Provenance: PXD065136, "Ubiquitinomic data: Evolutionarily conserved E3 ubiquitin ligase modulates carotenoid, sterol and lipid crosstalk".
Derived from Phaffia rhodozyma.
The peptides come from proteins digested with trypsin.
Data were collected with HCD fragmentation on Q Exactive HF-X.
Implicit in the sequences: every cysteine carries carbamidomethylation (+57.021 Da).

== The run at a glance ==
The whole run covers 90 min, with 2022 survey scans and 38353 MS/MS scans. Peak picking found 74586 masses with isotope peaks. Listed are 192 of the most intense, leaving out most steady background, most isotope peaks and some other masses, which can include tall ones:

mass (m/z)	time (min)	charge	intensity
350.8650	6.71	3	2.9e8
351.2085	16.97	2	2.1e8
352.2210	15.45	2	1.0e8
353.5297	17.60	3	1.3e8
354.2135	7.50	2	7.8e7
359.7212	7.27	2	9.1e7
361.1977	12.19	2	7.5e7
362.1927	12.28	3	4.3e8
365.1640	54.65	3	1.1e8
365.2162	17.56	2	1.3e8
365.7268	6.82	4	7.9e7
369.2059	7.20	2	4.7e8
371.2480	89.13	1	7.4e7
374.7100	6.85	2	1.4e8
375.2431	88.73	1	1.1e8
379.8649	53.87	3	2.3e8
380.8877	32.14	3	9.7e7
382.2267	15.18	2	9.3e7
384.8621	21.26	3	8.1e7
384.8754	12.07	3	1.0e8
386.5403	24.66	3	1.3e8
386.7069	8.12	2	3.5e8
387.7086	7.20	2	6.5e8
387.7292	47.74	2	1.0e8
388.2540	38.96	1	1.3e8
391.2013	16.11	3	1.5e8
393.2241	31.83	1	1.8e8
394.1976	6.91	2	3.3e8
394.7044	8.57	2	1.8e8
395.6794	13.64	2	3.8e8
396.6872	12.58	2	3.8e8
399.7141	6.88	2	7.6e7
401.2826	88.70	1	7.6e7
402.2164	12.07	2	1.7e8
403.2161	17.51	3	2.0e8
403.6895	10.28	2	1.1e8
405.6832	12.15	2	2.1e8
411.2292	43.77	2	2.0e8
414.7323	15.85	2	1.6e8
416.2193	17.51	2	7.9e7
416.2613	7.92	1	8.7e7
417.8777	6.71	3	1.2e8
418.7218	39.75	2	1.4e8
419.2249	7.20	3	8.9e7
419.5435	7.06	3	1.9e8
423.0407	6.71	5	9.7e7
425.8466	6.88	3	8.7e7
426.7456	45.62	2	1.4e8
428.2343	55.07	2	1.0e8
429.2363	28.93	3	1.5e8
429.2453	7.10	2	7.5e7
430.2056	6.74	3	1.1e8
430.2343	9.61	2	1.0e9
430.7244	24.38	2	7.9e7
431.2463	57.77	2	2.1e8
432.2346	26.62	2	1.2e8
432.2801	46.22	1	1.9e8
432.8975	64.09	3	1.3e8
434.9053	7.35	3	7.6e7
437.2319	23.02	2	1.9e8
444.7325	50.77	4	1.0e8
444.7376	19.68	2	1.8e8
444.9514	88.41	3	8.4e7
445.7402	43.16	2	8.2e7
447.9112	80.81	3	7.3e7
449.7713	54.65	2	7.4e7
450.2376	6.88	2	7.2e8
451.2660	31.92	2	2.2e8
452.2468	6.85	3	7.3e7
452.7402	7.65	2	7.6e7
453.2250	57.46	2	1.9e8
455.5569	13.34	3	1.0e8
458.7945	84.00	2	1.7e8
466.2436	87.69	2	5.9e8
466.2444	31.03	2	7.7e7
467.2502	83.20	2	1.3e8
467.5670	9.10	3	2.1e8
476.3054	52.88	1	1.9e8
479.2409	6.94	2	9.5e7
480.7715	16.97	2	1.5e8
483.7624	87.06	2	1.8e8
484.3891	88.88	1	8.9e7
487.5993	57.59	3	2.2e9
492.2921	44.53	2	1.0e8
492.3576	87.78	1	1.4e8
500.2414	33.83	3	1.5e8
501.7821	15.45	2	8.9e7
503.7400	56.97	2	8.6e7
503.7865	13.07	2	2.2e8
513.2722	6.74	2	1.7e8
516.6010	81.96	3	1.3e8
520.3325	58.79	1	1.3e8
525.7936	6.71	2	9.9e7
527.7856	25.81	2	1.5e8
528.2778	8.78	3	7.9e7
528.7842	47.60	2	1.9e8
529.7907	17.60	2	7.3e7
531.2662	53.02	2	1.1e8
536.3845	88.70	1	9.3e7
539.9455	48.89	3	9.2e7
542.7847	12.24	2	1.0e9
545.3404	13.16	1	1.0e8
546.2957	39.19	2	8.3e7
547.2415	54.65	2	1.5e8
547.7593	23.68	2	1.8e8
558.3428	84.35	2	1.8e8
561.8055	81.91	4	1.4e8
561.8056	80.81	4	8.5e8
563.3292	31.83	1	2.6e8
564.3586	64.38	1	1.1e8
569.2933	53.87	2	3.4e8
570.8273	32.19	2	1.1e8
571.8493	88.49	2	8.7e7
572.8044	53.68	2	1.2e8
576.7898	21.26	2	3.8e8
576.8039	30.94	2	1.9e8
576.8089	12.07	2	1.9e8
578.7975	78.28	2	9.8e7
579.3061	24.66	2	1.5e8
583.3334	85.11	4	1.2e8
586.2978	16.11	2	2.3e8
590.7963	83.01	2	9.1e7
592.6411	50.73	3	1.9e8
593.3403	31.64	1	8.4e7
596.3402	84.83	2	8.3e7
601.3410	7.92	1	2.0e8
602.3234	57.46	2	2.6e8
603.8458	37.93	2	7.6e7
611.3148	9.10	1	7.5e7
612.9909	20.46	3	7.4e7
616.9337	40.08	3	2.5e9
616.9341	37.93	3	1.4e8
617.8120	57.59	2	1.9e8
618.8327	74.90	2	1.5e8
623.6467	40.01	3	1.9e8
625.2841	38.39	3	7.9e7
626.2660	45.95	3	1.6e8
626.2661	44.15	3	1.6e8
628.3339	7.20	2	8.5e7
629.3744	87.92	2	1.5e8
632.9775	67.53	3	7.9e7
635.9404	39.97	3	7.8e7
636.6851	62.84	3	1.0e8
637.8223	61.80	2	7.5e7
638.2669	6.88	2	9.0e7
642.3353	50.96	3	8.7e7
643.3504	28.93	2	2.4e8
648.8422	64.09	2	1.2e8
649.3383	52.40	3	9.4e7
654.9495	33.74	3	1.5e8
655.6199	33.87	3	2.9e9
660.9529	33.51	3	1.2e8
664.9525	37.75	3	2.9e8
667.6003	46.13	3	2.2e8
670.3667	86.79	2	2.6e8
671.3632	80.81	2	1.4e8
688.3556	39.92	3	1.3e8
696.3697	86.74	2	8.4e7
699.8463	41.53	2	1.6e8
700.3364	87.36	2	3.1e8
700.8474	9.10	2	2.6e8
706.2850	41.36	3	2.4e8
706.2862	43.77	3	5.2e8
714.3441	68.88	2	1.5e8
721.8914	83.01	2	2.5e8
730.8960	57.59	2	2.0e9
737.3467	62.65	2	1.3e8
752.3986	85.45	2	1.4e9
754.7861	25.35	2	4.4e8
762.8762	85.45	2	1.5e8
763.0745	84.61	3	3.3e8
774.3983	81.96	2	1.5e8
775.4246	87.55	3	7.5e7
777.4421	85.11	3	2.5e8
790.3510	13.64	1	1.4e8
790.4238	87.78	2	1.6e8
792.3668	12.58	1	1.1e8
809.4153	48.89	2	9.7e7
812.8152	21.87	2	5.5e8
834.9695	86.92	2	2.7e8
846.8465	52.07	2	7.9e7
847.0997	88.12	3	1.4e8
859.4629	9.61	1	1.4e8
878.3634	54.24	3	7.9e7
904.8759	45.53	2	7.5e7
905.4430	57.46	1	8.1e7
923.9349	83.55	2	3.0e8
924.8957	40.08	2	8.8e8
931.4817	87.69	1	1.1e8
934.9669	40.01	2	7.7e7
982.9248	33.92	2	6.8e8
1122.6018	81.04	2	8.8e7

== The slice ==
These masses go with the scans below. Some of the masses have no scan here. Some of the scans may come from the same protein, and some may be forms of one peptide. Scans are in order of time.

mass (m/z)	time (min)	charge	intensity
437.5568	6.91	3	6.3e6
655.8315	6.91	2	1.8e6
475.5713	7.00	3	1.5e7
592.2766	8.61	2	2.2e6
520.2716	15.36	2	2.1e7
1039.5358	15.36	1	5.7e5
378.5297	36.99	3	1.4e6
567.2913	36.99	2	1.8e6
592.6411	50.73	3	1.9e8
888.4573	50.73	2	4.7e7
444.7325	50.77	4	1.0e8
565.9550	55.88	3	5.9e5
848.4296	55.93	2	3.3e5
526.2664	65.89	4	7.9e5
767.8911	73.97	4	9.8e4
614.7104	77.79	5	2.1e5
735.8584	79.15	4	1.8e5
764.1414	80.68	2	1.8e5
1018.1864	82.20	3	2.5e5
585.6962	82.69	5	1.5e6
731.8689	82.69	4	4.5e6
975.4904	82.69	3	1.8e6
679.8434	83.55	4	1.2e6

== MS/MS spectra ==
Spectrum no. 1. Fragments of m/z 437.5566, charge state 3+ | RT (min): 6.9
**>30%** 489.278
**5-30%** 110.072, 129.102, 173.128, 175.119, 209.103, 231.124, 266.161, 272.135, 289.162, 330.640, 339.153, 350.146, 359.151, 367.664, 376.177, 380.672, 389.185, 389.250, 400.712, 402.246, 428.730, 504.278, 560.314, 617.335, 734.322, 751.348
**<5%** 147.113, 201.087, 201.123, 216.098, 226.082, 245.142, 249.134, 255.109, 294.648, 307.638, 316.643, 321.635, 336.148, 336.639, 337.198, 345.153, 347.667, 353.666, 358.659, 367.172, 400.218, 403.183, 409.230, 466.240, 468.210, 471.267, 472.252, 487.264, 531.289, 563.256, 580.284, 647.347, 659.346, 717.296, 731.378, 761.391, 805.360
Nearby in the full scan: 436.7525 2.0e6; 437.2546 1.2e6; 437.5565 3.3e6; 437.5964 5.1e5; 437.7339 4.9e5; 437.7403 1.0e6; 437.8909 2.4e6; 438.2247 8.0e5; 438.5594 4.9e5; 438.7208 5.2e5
Best match: KHAENNGASINR (secure, 99%)
Peak assignments:
y4+: 489.278
y2+: 289.162
y5+: 560.314
y3+: 402.246
y6+: 617.335
y1+: 175.119
y2-NH3+: 272.135
int. SI-CO: 173.128
imm. H: 110.072
b7-NH3++: 367.664
b7++: 376.177
b6-NH3++: 339.153
int. HA: 209.103
b2+: 266.161
b7+: 751.348
b7-NH3+: 734.322
b5+: 580.284
int. SI: 201.123
b7-H2O++: 367.172
y4-NH3+: 472.252
b5-NH3+: 563.256
y4++: 245.142
b6++: 347.667
b8-NH3+: 805.360
b3+: 337.198
int. AE: 201.087
b4+: 466.240
int. GAS: 216.098
b2-NH3+: 249.134
y4-H2O+: 471.267
y7+: 731.378
b8-NH3++: 403.183

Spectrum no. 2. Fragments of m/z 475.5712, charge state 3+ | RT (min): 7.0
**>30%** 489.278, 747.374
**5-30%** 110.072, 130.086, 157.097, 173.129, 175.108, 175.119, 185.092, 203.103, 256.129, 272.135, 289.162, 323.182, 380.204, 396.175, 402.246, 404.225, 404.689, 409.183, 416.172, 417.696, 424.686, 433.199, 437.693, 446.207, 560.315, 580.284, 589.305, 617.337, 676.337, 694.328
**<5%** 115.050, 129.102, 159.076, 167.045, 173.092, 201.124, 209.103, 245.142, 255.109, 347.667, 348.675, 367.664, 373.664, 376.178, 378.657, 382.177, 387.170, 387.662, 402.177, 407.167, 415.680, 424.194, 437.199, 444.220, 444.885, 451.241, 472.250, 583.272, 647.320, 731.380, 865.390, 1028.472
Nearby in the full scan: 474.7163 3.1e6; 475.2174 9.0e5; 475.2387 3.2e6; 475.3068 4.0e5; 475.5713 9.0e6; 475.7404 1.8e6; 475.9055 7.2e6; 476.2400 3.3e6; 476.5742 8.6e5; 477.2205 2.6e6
Relative to scan 1, this peptide measures about 114.04 Da heavier. The peaks in common include that scan's y1+, y2+, y3+, y4+, y4++, y5+, y6+ and y7+. Moved by the same mass, divided by the ion's charge: that scan's b2+ to 380.204, b3+ to 451.241, b4+ to 580.284, b5+ to 694.328, b6++ to 404.689.
Best match: K(gg)HAENNGASINR (secure, 99%)
Peak assignments:
y4+: 489.278
y6+: 617.337
y5+: 560.315
y3+: 402.246
y2+: 289.162
y1+: 175.119
y2-NH3+: 272.135
int. SI-CO: 173.129
b2+: 380.204
b7-NH3++: 424.686
b5+: 694.328
b7++: 433.199
b6++: 404.689
imm. H: 110.072
b6-NH3++: 396.175
b4+: 580.284
b7+: 865.390
y4++: 245.142
b7-H2O++: 424.194
int. AS: 159.076
int. SI: 201.124
y11-NH3++: 583.272
y4-NH3+: 472.250
y7+: 731.380
b3+: 451.241
int. HA: 209.103
y10-NH3+: 1028.472
b5++: 347.667

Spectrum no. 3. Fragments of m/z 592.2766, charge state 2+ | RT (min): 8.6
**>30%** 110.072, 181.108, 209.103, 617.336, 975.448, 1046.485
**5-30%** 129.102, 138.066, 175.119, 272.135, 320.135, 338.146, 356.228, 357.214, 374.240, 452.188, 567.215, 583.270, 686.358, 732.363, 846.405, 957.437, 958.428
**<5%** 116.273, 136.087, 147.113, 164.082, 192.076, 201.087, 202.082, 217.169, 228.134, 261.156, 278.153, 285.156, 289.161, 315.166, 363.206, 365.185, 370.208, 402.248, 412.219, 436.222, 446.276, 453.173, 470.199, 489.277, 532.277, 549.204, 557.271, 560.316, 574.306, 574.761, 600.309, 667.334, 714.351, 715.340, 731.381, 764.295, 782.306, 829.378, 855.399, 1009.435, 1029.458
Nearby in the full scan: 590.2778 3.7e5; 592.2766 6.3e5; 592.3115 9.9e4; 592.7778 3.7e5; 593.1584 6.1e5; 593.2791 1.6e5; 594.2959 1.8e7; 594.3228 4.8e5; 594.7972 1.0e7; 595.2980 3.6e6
Compared with scan 1, the neutral mass is about 127.11 Da lighter. Shared peaks include that scan's y1+, y2+, y3+, y4+, y5+ and y6+.
Best match: HAENN(deam)GASINR (secure, 99%)
Peak assignments:
b2+: 209.103
imm. H: 110.072
y6+: 617.336
y9+: 975.448
y10+: 1046.485
a2+: 181.108
b3-H2O+: 320.135
y8+: 846.405
y7+: 732.363
precursor-H2O++: 583.270
y1+: 175.119
b5+: 567.215
b3+: 338.146
y9-NH3+: 958.428
b4+: 452.188
y9-H2O+: 957.437
y2-NH3+: 272.135
y7-H2O+: 714.351
y8-NH3+: 829.378
y2+: 289.161
y4+: 489.277
int. IN: 228.134
y10-NH3+: 1029.458
y7-NH3+: 715.340
b8+: 782.306
y3+: 402.248
y6-NH3+: 600.309
b5-H2O+: 549.204
int. SIN: 315.166
int. AE: 201.087
y5+: 560.316
b8-H2O+: 764.295
b10+: 1009.435

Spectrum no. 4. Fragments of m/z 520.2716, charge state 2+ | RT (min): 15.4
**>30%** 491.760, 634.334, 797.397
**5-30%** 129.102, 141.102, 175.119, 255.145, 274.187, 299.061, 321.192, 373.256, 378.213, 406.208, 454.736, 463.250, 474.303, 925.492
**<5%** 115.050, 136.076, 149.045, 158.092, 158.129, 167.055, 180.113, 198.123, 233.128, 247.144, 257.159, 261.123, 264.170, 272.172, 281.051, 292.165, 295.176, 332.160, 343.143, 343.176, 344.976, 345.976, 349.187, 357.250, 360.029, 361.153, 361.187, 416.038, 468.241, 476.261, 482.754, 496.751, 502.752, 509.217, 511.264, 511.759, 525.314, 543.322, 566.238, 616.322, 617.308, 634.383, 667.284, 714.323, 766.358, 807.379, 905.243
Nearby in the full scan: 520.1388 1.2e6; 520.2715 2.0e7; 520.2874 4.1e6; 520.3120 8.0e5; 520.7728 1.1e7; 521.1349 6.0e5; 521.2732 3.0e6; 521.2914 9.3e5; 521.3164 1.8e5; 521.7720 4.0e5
Best match: K(gg)YCTVVR (secure, 99%)
Peak assignments:
y5+: 634.334
y6+: 797.397
y1+: 175.119
y4+: 474.303
a2+: 378.213
y2+: 274.187
b2+: 406.208
y3+: 373.256
b3+: 566.238
y2-NH3+: 257.159
y5-NH3+: 617.308
b5+: 766.358
int. CTV: 361.153
precursor-NH3++: 511.759
y5-H2O+: 616.322
precursor-H2O++: 511.264
int. CTV-H2O: 343.143
y1-NH3+: 158.092
imm. Y: 136.076
b4+: 667.284

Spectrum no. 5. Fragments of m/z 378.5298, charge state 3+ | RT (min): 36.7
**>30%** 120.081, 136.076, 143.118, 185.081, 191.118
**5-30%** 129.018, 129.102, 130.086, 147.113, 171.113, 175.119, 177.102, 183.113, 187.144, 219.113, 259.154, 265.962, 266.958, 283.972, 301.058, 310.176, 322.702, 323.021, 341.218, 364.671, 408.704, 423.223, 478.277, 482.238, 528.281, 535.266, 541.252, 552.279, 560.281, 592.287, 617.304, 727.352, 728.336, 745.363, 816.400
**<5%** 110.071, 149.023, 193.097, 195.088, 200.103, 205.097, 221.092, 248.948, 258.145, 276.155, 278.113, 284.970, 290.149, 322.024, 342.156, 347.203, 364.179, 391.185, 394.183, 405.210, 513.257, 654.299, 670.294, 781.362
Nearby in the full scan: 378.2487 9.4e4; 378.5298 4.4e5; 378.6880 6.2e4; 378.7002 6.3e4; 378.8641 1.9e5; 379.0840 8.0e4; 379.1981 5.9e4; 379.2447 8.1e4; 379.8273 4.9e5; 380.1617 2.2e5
Best match: VAFAQGHFEK (secure, 99%)
Peak assignments:
imm. F: 120.081
a2+: 143.118
y7+: 816.400
y5+: 617.304
b2+: 171.113
y1+: 147.113
y7++: 408.704
y1-H2O+: 129.102
y6-NH3+: 728.336
y6+: 745.363
y3+: 423.223
y1-NH3+: 130.086
y8++: 482.238
y6-NH3++: 364.671
y6-H2O+: 727.352
y4+: 560.281
imm. H: 110.071
y3-H2O+: 405.210
int. AQGH: 394.183
y6-H2O++: 364.179
int. GHF: 342.156
y2+: 276.155
int. AFA: 290.149
y2-H2O+: 258.145

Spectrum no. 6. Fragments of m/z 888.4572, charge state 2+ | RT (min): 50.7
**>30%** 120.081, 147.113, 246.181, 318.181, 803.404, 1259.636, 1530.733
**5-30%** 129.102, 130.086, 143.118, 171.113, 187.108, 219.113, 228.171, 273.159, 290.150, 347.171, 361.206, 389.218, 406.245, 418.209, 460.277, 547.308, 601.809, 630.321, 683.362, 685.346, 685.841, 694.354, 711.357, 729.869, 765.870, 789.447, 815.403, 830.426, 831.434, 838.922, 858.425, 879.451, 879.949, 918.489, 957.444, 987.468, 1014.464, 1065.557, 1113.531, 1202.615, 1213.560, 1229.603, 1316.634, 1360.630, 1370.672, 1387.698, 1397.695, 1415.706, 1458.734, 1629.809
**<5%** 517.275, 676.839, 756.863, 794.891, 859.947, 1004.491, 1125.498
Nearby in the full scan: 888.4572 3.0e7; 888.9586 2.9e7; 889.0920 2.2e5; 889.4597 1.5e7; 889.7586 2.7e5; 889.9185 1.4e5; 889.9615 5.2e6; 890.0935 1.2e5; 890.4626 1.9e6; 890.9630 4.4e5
Relative to scan 5, the neutral mass is about 642.33 Da heavier. The peaks in common include that scan's b2+ and y1+. Moved by the same mass: scan 5's y2+ to 918.489 (y7+ here), y3+ to 1065.557 (y8+ here), y4+ to 1202.615 (y9+ here), y5+ to 1259.636 (y10+ here), y6+ to 1387.698 (y11+ here).
Best match: VAFAQGHFEK(gg)SVDVK (secure, 99%)
Peak assignments:
y2+: 246.181
y10+: 1259.636
b13+: 1530.733
b3+: 318.181
y13++: 803.404
y1+: 147.113
imm. F: 120.081
y3+: 361.206
y8+: 1065.557
y12++: 729.869
y1-H2O+: 129.102
y9+: 1202.615
b7+: 711.357
y5+: 547.308
b9+: 987.468
b2+: 171.113
b4+: 389.218
precursor-NH3++: 879.949
y14++: 838.922
precursor-H2O++: 879.451
y11-NH3++: 685.841
y7+: 918.489
b8+: 858.425
b10+: 1229.603
y6+: 789.447
a7+: 683.362
b13++: 765.870
y1-NH3+: 130.086
int. AF: 219.113
y11+: 1387.698
y11++: 694.354
y11-NH3+: 1370.672
y2-H2O+: 228.171
y12+: 1458.734
int. FAQ: 347.171
a2+: 143.118
b12+: 1415.706
y9++: 601.809
y4+: 460.277
b14++: 815.403
a8+: 830.426
y10++: 630.321
b12-H2O+: 1397.695
b14+: 1629.809
int. AFAQ: 418.209
y11-H2O++: 685.346
int. SV: 187.108
int. AFA: 290.150
b11+: 1316.634
b5+: 517.275
y13-NH3++: 794.891
b13-H2O++: 756.863

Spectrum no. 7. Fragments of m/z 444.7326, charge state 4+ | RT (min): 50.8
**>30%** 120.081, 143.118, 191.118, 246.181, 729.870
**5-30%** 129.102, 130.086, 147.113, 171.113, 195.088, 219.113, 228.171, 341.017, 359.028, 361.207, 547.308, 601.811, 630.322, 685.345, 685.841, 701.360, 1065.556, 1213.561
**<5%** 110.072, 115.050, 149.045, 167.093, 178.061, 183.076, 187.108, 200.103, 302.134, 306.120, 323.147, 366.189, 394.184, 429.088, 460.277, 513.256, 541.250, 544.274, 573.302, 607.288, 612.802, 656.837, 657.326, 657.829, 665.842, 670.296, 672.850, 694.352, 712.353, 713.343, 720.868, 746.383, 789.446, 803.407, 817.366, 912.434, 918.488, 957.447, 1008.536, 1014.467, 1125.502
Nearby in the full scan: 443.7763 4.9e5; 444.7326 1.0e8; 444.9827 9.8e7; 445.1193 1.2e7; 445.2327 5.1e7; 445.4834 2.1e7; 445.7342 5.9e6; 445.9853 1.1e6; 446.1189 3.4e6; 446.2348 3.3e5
Same neutral mass as scan 6, at another charge and at about the same time. Recurring here: that scan's y6+, y7+, y8+, y9++, y10++, y11++, y12++ and y13++.
Best match: VAFAQGHFEK(gg)SVDVK (secure, 99%)
Peak assignments:
imm. F: 120.081
int. AF-CO: 191.118
y2+: 246.181
a2+: 143.118
y12++: 729.870
b2+: 171.113
int. AF: 219.113
y1+: 147.113
y1-H2O+: 129.102
y11-NH3++: 685.841
y9++: 601.811
y10++: 630.322
y3+: 361.207
y1-NH3+: 130.086
y8+: 1065.556
y5+: 547.308
int. GH: 195.088
y11-H2O++: 685.345
y2-H2O+: 228.171
y4+: 460.277
int. AQ: 200.103
y6+: 789.446
int. SV: 187.108
int. AQGH: 394.184
imm. H: 110.072
y11++: 694.352
int. SVD: 302.134
y7+: 918.488
y13++: 803.407
int. GH-CO: 167.093
y12-H2O++: 720.868
int. QGH: 323.147
int. K(gg)SVD: 544.274

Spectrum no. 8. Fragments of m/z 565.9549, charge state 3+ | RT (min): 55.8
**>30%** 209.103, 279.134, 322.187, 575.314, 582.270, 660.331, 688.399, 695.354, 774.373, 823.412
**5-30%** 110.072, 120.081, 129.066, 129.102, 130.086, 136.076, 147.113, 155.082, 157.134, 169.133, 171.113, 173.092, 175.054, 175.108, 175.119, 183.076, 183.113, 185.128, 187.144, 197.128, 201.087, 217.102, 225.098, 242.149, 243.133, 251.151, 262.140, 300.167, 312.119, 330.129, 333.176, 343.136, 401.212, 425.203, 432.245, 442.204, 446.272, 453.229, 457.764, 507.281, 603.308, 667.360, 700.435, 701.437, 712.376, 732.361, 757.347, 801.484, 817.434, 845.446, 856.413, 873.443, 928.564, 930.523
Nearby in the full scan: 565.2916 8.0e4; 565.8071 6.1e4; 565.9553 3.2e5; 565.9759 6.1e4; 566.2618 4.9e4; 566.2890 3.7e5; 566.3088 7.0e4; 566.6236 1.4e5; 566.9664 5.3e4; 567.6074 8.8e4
Best match: AHLMEIQVNGGNVADK (secure, 99%)
Peak assignments:
b5+: 582.270
y8+: 774.373
b6+: 695.354
b3+: 322.187
y7+: 660.331
b7+: 823.412
b2+: 209.103
y1+: 147.113
y9+: 873.443
y3+: 333.176
y1-H2O+: 129.102
imm. H: 110.072
y8-NH3+: 757.347
b4+: 453.229
y1-NH3+: 130.086
int. NGGN: 343.136
y9-NH3+: 856.413
y2+: 262.140
int. EI: 243.133
a6+: 667.360
int. IQ: 242.149
int. VA: 171.113
y4+: 432.245
y6+: 603.308
int. HL: 251.151

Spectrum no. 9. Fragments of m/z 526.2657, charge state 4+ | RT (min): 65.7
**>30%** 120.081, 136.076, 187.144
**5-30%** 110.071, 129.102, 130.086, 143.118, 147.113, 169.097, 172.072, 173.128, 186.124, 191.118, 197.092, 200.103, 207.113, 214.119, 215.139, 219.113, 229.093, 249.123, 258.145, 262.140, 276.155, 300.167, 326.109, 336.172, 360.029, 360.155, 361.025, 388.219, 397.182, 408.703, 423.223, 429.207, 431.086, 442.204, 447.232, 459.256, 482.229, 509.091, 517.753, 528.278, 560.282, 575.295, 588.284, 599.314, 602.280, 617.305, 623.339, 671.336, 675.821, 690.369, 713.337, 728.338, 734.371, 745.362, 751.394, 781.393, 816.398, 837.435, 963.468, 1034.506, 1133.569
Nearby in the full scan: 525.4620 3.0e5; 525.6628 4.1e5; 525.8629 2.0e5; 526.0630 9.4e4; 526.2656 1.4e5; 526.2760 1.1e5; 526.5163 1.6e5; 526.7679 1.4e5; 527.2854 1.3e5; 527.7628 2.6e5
Against scan 5, this peptide measures about 968.47 Da heavier. The peaks in common include that scan's y1+, y2+, y3+, y4+, y5+, y6+, y7+ and y7++.
Best match: VNGGNVADK(gg)VAFAQGHFEK (secure, 99%)
Peak assignments:
imm. F: 120.081
y7+: 816.398
y1+: 147.113
y9+: 1034.506
y1-H2O+: 129.102
y8+: 963.468
y9++: 517.753
int. NGG: 229.093
int. AF-CO: 191.118
y5+: 617.305
b2+: 214.119
y6+: 745.362
imm. H: 110.071
y13++: 781.393
y1-NH3+: 130.086
int. NG: 172.072
int. VADK(gg): 528.278
y7++: 408.703
y2-H2O+: 258.145
y2+: 276.155
y10+: 1133.569
int. AF: 219.113
a2+: 186.124
y6-NH3+: 728.338
y6+++: 249.123
int. AQ: 200.103
b14-H2O++: 734.371
y4+: 560.282
b2-NH3+: 197.092
y3+: 423.223
int. ADK(gg): 429.207
b5+: 442.204

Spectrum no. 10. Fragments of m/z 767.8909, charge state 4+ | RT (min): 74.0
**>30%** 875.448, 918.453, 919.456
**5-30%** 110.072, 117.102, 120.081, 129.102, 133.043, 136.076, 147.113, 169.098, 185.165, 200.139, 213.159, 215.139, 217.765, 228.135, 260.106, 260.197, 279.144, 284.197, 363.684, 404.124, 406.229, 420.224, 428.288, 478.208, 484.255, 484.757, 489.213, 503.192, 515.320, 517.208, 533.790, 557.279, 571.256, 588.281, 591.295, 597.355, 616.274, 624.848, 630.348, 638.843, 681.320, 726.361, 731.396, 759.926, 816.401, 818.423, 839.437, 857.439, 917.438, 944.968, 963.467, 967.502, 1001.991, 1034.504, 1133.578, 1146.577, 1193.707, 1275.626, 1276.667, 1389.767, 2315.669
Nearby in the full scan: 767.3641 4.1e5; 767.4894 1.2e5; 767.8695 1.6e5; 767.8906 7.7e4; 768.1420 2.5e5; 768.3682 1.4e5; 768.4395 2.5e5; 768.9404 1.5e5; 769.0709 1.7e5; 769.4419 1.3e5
Relative to scan 9, this peptide measures about 966.50 Da heavier. Shared peaks include scan 9's y1+, y7+, y8+, y9+ and y10+.
Best match: KAHLM(ox)EIQVNGGNVADK(gg)VAFAQGHFEK (probable, 90%)
Peak assignments:
b8++ isotope: 484.757
b8++: 484.255
y9+: 1034.504
y1+: 147.113
imm. F: 120.081
b7+: 839.437
b8+: 967.502
y1-H2O+: 129.102
b9++: 533.790
y17++: 944.968
y8+: 963.467
y7+: 816.401
y18++: 1001.991
b7++: 420.224
imm. H: 110.072
b2+: 200.139
y10+: 1133.578
b6++: 363.684
b6+: 726.361
Probable second peptide in the scan: VCENIPMVLCGNK [z=2] - b2+ 260.106, y4+ 478.208, b4+ 503.192, y5+ 591.295, b5+ 616.274, y8+ 918.453

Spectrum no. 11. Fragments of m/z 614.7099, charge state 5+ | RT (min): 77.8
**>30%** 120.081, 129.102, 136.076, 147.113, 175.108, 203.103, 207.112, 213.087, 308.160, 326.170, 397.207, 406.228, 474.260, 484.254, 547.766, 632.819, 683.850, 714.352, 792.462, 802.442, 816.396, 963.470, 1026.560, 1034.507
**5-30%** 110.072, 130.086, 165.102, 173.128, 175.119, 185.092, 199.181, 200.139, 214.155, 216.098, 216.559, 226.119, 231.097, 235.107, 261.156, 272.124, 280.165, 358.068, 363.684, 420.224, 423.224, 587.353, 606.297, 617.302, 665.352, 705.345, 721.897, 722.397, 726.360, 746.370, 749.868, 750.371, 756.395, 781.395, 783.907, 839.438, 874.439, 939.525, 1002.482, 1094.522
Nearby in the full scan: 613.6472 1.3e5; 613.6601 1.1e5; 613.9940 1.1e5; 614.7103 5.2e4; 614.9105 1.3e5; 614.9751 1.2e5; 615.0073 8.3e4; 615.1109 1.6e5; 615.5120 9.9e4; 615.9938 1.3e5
Against scan 10, the neutral mass is about 0.98 Da heavier. The peaks in common include scan 10's b6++, b7+, b7++, b8++, y1+, y7+, y8+ and y9+. Shifted by that mass, divided by the ion's charge: scan 10's y18++ to 1002.482.
Best match: KAHLM(ox)EIQVN(deam)GGNVADK(gg)VAFAQGHFEK (favoured, 75%) / KAHLM(ox)EIQVNGGN(deam)VADK(gg)VAFAQGHFEK (outside chance, 15%)
Peak assignments (first sequence):
imm. F: 120.081
y1-H2O+: 129.102
y9+: 1034.507
y1+: 147.113
b8++: 484.254
y8+: 963.470
y7+: 816.396
y1-NH3+: 130.086
b6++: 363.684
b7++: 420.224
b13++: 705.345
y13++: 781.395
y5+: 617.302
b14-NH3++: 746.370
y3+: 423.224
int. VN(deam)G: 272.124
b6+: 726.360
b2+: 200.139
b7+: 839.438
y18++: 1002.482
imm. H: 110.072

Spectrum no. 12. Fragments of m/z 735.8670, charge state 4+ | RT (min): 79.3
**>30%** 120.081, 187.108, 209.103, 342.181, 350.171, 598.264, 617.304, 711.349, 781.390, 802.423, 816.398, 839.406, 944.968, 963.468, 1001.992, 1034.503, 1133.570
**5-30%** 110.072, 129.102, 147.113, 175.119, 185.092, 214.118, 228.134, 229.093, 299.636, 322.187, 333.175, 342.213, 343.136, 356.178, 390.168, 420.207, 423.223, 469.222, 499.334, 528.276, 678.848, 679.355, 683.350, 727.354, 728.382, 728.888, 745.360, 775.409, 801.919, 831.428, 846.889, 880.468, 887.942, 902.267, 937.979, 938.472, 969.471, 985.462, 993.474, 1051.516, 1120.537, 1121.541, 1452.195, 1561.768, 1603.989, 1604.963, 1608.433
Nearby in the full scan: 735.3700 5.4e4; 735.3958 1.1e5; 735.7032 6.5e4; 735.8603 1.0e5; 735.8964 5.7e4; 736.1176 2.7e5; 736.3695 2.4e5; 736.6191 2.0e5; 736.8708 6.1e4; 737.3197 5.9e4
Compared with scan 10, the neutral mass is about 128.10 Da lighter. The peaks in common include scan 10's y1+, y7+, y8+, y9+, y10+, y17++ and y18++. Shifted by that mass, divided by the ion's charge: scan 10's b6+ to 598.264 (b5+ here), b6++ to 299.636 (b5++ here), b7+ to 711.349 (b6+ here), b7++ to 356.178 (b6++ here), b8+ to 839.406 (b7+ here).
Best match: AHLM(ox)EIQVNGGNVADK(gg)VAFAQGHFEK (secure, 99%)
Peak assignments:
b6+: 711.349
b7+: 839.406
b5+: 598.264
y9+: 1034.503
y8+: 963.468
y7+: 816.398
y13++: 781.390
b2+: 209.103
imm. F: 120.081
y18++: 1001.992
y5+: 617.304
y10+: 1133.570
y17++: 944.968
int. VADK(gg): 528.276
b7++: 420.207
y11-H2O++: 679.355
b8+: 938.472
b4+: 469.222
b6++: 356.178
y6+: 745.360
y1-H2O+: 129.102
y3+: 423.223
b3+: 322.187
y6-H2O+: 727.354
y18-NH3++: 993.474
y13+: 1561.768
int. NGG: 229.093
b5++: 299.636
imm. H: 110.072
int. LM(ox)E: 390.168
a6+: 683.350
int. NGGN: 343.136
y1+: 147.113
int. VN: 214.118
y19++: 1051.516
y15++: 887.942
int. K(gg)V: 342.213
int. QV: 228.134
b7-CH4SO+: 775.409

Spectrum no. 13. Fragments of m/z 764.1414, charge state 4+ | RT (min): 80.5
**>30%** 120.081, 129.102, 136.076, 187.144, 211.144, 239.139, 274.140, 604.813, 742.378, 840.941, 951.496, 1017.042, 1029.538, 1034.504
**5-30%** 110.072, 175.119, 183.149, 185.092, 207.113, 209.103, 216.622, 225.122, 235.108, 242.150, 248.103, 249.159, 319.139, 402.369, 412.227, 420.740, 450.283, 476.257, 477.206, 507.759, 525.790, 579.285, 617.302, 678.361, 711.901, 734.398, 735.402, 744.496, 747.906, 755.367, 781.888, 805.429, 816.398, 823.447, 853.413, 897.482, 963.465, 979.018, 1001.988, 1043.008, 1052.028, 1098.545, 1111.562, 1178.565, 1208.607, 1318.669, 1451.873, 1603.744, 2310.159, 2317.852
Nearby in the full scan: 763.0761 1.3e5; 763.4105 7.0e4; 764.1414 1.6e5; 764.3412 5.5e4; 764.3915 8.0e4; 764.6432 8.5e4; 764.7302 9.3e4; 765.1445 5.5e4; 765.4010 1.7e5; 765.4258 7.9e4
Best match: KAHLMEIQVNGGNVADK(gg)VAFAQGHFEK as its M+1 isotope (probable, 90%)
Peak assignments:
y9+: 1034.504
imm. F: 120.081
y1-H2O+: 129.102
imm. H: 110.072
b7+: 823.447
y18++: 1001.988
y8+: 963.465
b8++: 476.257
y7+: 816.398
b7-H2O+: 805.429
b7++: 412.227
y5+: 617.302
y19-NH3++: 1043.008
b9++: 525.790
b4+: 450.283

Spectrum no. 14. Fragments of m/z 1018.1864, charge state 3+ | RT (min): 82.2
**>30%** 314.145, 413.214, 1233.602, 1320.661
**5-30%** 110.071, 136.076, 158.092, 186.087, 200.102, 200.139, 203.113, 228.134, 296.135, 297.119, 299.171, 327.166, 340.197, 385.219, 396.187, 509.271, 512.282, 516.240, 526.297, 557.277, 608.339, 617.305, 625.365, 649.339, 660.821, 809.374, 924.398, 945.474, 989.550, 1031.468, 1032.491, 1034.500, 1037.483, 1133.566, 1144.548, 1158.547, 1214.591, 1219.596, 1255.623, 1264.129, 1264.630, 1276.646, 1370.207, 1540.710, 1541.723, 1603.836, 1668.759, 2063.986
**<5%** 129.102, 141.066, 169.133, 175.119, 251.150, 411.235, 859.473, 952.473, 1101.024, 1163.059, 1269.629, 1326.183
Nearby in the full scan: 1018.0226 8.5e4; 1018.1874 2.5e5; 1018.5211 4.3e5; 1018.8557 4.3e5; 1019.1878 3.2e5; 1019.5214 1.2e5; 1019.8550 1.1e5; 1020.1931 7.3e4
Best match: KAHLMEIQVNGGNVADK(gg)VAFAQGHFEK (uncertain, 40%) / K(gg)AHLMEIQVNGGNVADKVAFAQGHFEK (outside chance, 20%)
Peak assignments (first sequence):
y5+: 617.305
y9+: 1034.500
b2+: 200.139
y3-H2O++: 203.113
imm. H: 110.071
y10+: 1133.566
y8-H2O+: 945.474
y1-H2O+: 129.102

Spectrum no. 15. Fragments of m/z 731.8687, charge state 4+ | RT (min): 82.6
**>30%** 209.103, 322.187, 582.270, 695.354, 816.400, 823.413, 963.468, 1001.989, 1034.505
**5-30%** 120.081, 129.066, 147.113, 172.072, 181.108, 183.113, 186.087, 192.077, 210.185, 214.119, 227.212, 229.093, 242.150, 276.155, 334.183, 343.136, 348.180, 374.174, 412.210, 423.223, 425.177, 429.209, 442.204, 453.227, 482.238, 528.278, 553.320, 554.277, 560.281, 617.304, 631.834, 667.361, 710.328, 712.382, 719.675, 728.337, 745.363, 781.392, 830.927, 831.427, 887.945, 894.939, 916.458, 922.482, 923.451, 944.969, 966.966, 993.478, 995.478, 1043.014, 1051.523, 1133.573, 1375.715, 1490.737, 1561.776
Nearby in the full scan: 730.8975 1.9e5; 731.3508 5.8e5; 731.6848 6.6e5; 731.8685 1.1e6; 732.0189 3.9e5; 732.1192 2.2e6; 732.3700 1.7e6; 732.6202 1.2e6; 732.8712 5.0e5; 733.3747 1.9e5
Relative to scan 12, this peptide measures about 15.99 Da lighter. Shared peaks include scan 12's y9+, y10+, y13+, y13++, y15++, y17++, y18++ and y19++. Shifted by that mass, divided by the ion's charge: that scan's b4+ to 453.227, b5+ to 582.270, b6+ to 695.354, b6++ to 348.180, b7+ to 823.413.
Best match: AHLMEIQVNGGNVADK(gg)VAFAQGHFEK (secure, 99%)
Peak assignments:
b5+: 582.270
b6+: 695.354
b7+: 823.413
y9+: 1034.505
b2+: 209.103
y8+: 963.468
b3+: 322.187
y7+: 816.400
y18++: 1001.989
y5+: 617.304
y13++: 781.392
y17++: 944.969
y10+: 1133.573
b8+: 922.482
y6+: 745.363
b7++: 412.210
b4+: 453.227
y3+: 423.223
b6++: 348.180
int. VADK(gg): 528.278
imm. F: 120.081
y13+: 1561.776
y18-NH3++: 993.478
y19++: 1051.523
int. IQ: 242.150
int. VN: 214.119
int. NGG: 229.093
a6+: 667.361
int. NG: 172.072
int. NGGN: 343.136
y14++ isotope: 831.427
y12+: 1490.737
int. ADK(gg): 429.209
y15++: 887.945
int. LME: 374.174
y4+: 560.281
y6-NH3+: 728.337
y11+: 1375.715
y14++: 830.927
y19-NH3++: 1043.014
a2+: 181.108
y1+: 147.113
y2+: 276.155
a5+: 554.277
int. QG: 186.087
y16++: 916.458
y8++: 482.238

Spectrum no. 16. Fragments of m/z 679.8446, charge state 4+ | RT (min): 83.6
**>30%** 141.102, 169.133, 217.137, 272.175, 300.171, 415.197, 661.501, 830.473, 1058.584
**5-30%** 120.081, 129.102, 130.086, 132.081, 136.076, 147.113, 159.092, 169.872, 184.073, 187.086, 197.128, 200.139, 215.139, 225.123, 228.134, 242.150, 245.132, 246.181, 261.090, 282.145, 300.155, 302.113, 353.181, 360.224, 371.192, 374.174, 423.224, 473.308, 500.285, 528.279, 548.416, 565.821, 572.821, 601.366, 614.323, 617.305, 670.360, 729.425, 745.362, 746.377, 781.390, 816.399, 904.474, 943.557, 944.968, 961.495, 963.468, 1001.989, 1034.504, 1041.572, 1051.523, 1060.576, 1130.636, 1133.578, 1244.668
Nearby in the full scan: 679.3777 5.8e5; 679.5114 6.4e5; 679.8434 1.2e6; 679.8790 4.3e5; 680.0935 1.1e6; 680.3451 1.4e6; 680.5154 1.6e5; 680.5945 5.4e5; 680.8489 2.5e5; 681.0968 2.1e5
Compared with scan 15, the neutral mass is about 208.10 Da lighter. Recurring here: scan 15's y7+, y8+, y9+, y10+, y13++, y17++, y18++ and y19++. Shifted by that mass: that scan's b4+ to 245.132 (b2+ here), b5+ to 374.174 (b3+ here).
Best match: LMEIQVNGGNVADK(gg)VAFAQGHFEK (secure, 99%)
Peak assignments:
a2+: 217.137
y9+: 1034.504
b2+: 245.132
b3+: 374.174
y8+: 963.468
y1+: 147.113
y7+: 816.399
imm. F: 120.081
y18++: 1001.989
int. VADK(gg): 528.279
y13++: 781.390
int. EIQ-H2O: 353.181
y5+: 617.305
y10+: 1133.578
y17++: 944.968
int. EIQ: 371.192
y1-H2O+: 129.102
y6+: 745.362
y1-NH3+: 130.086
y3+: 423.224
y19++: 1051.523

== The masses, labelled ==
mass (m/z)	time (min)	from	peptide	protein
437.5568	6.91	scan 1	KHAENNGASINR	60s ribosomal protein l3 (A0A0F7SSD0)
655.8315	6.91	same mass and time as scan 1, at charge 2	KHAENNGASINR	60s ribosomal protein l3 (A0A0F7SSD0)
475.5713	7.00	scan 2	K(gg)HAENNGASINR	60s ribosomal protein l3 (A0A0F7SSD0)
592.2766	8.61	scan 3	HAENN(deam)GASINR	60s ribosomal protein l3 (A0A0F7SSD0)
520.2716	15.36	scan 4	K(gg)YCTVVR	60s ribosomal protein l3 (A0A0F7SSD0)
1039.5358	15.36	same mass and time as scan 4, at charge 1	K(gg)YCTVVR	60s ribosomal protein l3 (A0A0F7SSD0)
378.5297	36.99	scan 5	VAFAQGHFEK	60s ribosomal protein l3 (A0A0F7SSD0)
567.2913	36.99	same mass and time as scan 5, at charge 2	VAFAQGHFEK	60s ribosomal protein l3 (A0A0F7SSD0)
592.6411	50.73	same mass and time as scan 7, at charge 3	VAFAQGHFEK(gg)SVDVK	60s ribosomal protein l3 (A0A0F7SSD0)
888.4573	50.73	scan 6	VAFAQGHFEK(gg)SVDVK	60s ribosomal protein l3 (A0A0F7SSD0)
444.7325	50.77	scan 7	VAFAQGHFEK(gg)SVDVK	60s ribosomal protein l3 (A0A0F7SSD0)
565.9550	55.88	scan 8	AHLMEIQVNGGNVADK	60s ribosomal protein l3 (A0A0F7SSD0)
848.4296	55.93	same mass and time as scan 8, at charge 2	AHLMEIQVNGGNVADK	60s ribosomal protein l3 (A0A0F7SSD0)
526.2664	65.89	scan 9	VNGGNVADK(gg)VAFAQGHFEK	60s ribosomal protein l3 (A0A0F7SSD0)
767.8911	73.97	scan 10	KAHLM(ox)EIQVNGGNVADK(gg)VAFAQGHFEK	60s ribosomal protein l3 (A0A0F7SSD0)
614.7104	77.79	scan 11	KAHLM(ox)EIQVN(deam)GGNVADK(gg)VAFAQGHFEK (uncertain)	60s ribosomal protein l3 (A0A0F7SSD0)
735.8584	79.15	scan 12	AHLM(ox)EIQVNGGNVADK(gg)VAFAQGHFEK	60s ribosomal protein l3 (A0A0F7SSD0)
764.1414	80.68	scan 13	KAHLMEIQVNGGNVADK(gg)VAFAQGHFEK as its M+1 isotope	60s ribosomal protein l3 (A0A0F7SSD0)
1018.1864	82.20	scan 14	KAHLMEIQVNGGNVADK(gg)VAFAQGHFEK (only a guess)	60s ribosomal protein l3 (A0A0F7SSD0), if the peptide is right
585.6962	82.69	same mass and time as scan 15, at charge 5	AHLMEIQVNGGNVADK(gg)VAFAQGHFEK	60s ribosomal protein l3 (A0A0F7SSD0)
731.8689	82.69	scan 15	AHLMEIQVNGGNVADK(gg)VAFAQGHFEK	60s ribosomal protein l3 (A0A0F7SSD0)
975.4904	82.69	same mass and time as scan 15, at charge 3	AHLMEIQVNGGNVADK(gg)VAFAQGHFEK	60s ribosomal protein l3 (A0A0F7SSD0)
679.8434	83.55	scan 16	LMEIQVNGGNVADK(gg)VAFAQGHFEK	60s ribosomal protein l3 (A0A0F7SSD0)

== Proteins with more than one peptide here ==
- Scans 1, 2, 3, 4, 5, 6, 7, 8, 9, 10, 11, 12, 13, 15 and 16: 10 peptides of 60s ribosomal protein l3 (A0A0F7SSD0, Phaffia rhodozyma). These scans cover residues 136-147, 154-160 and 176-207 of its 388 residues. Scan 14 may belong here too.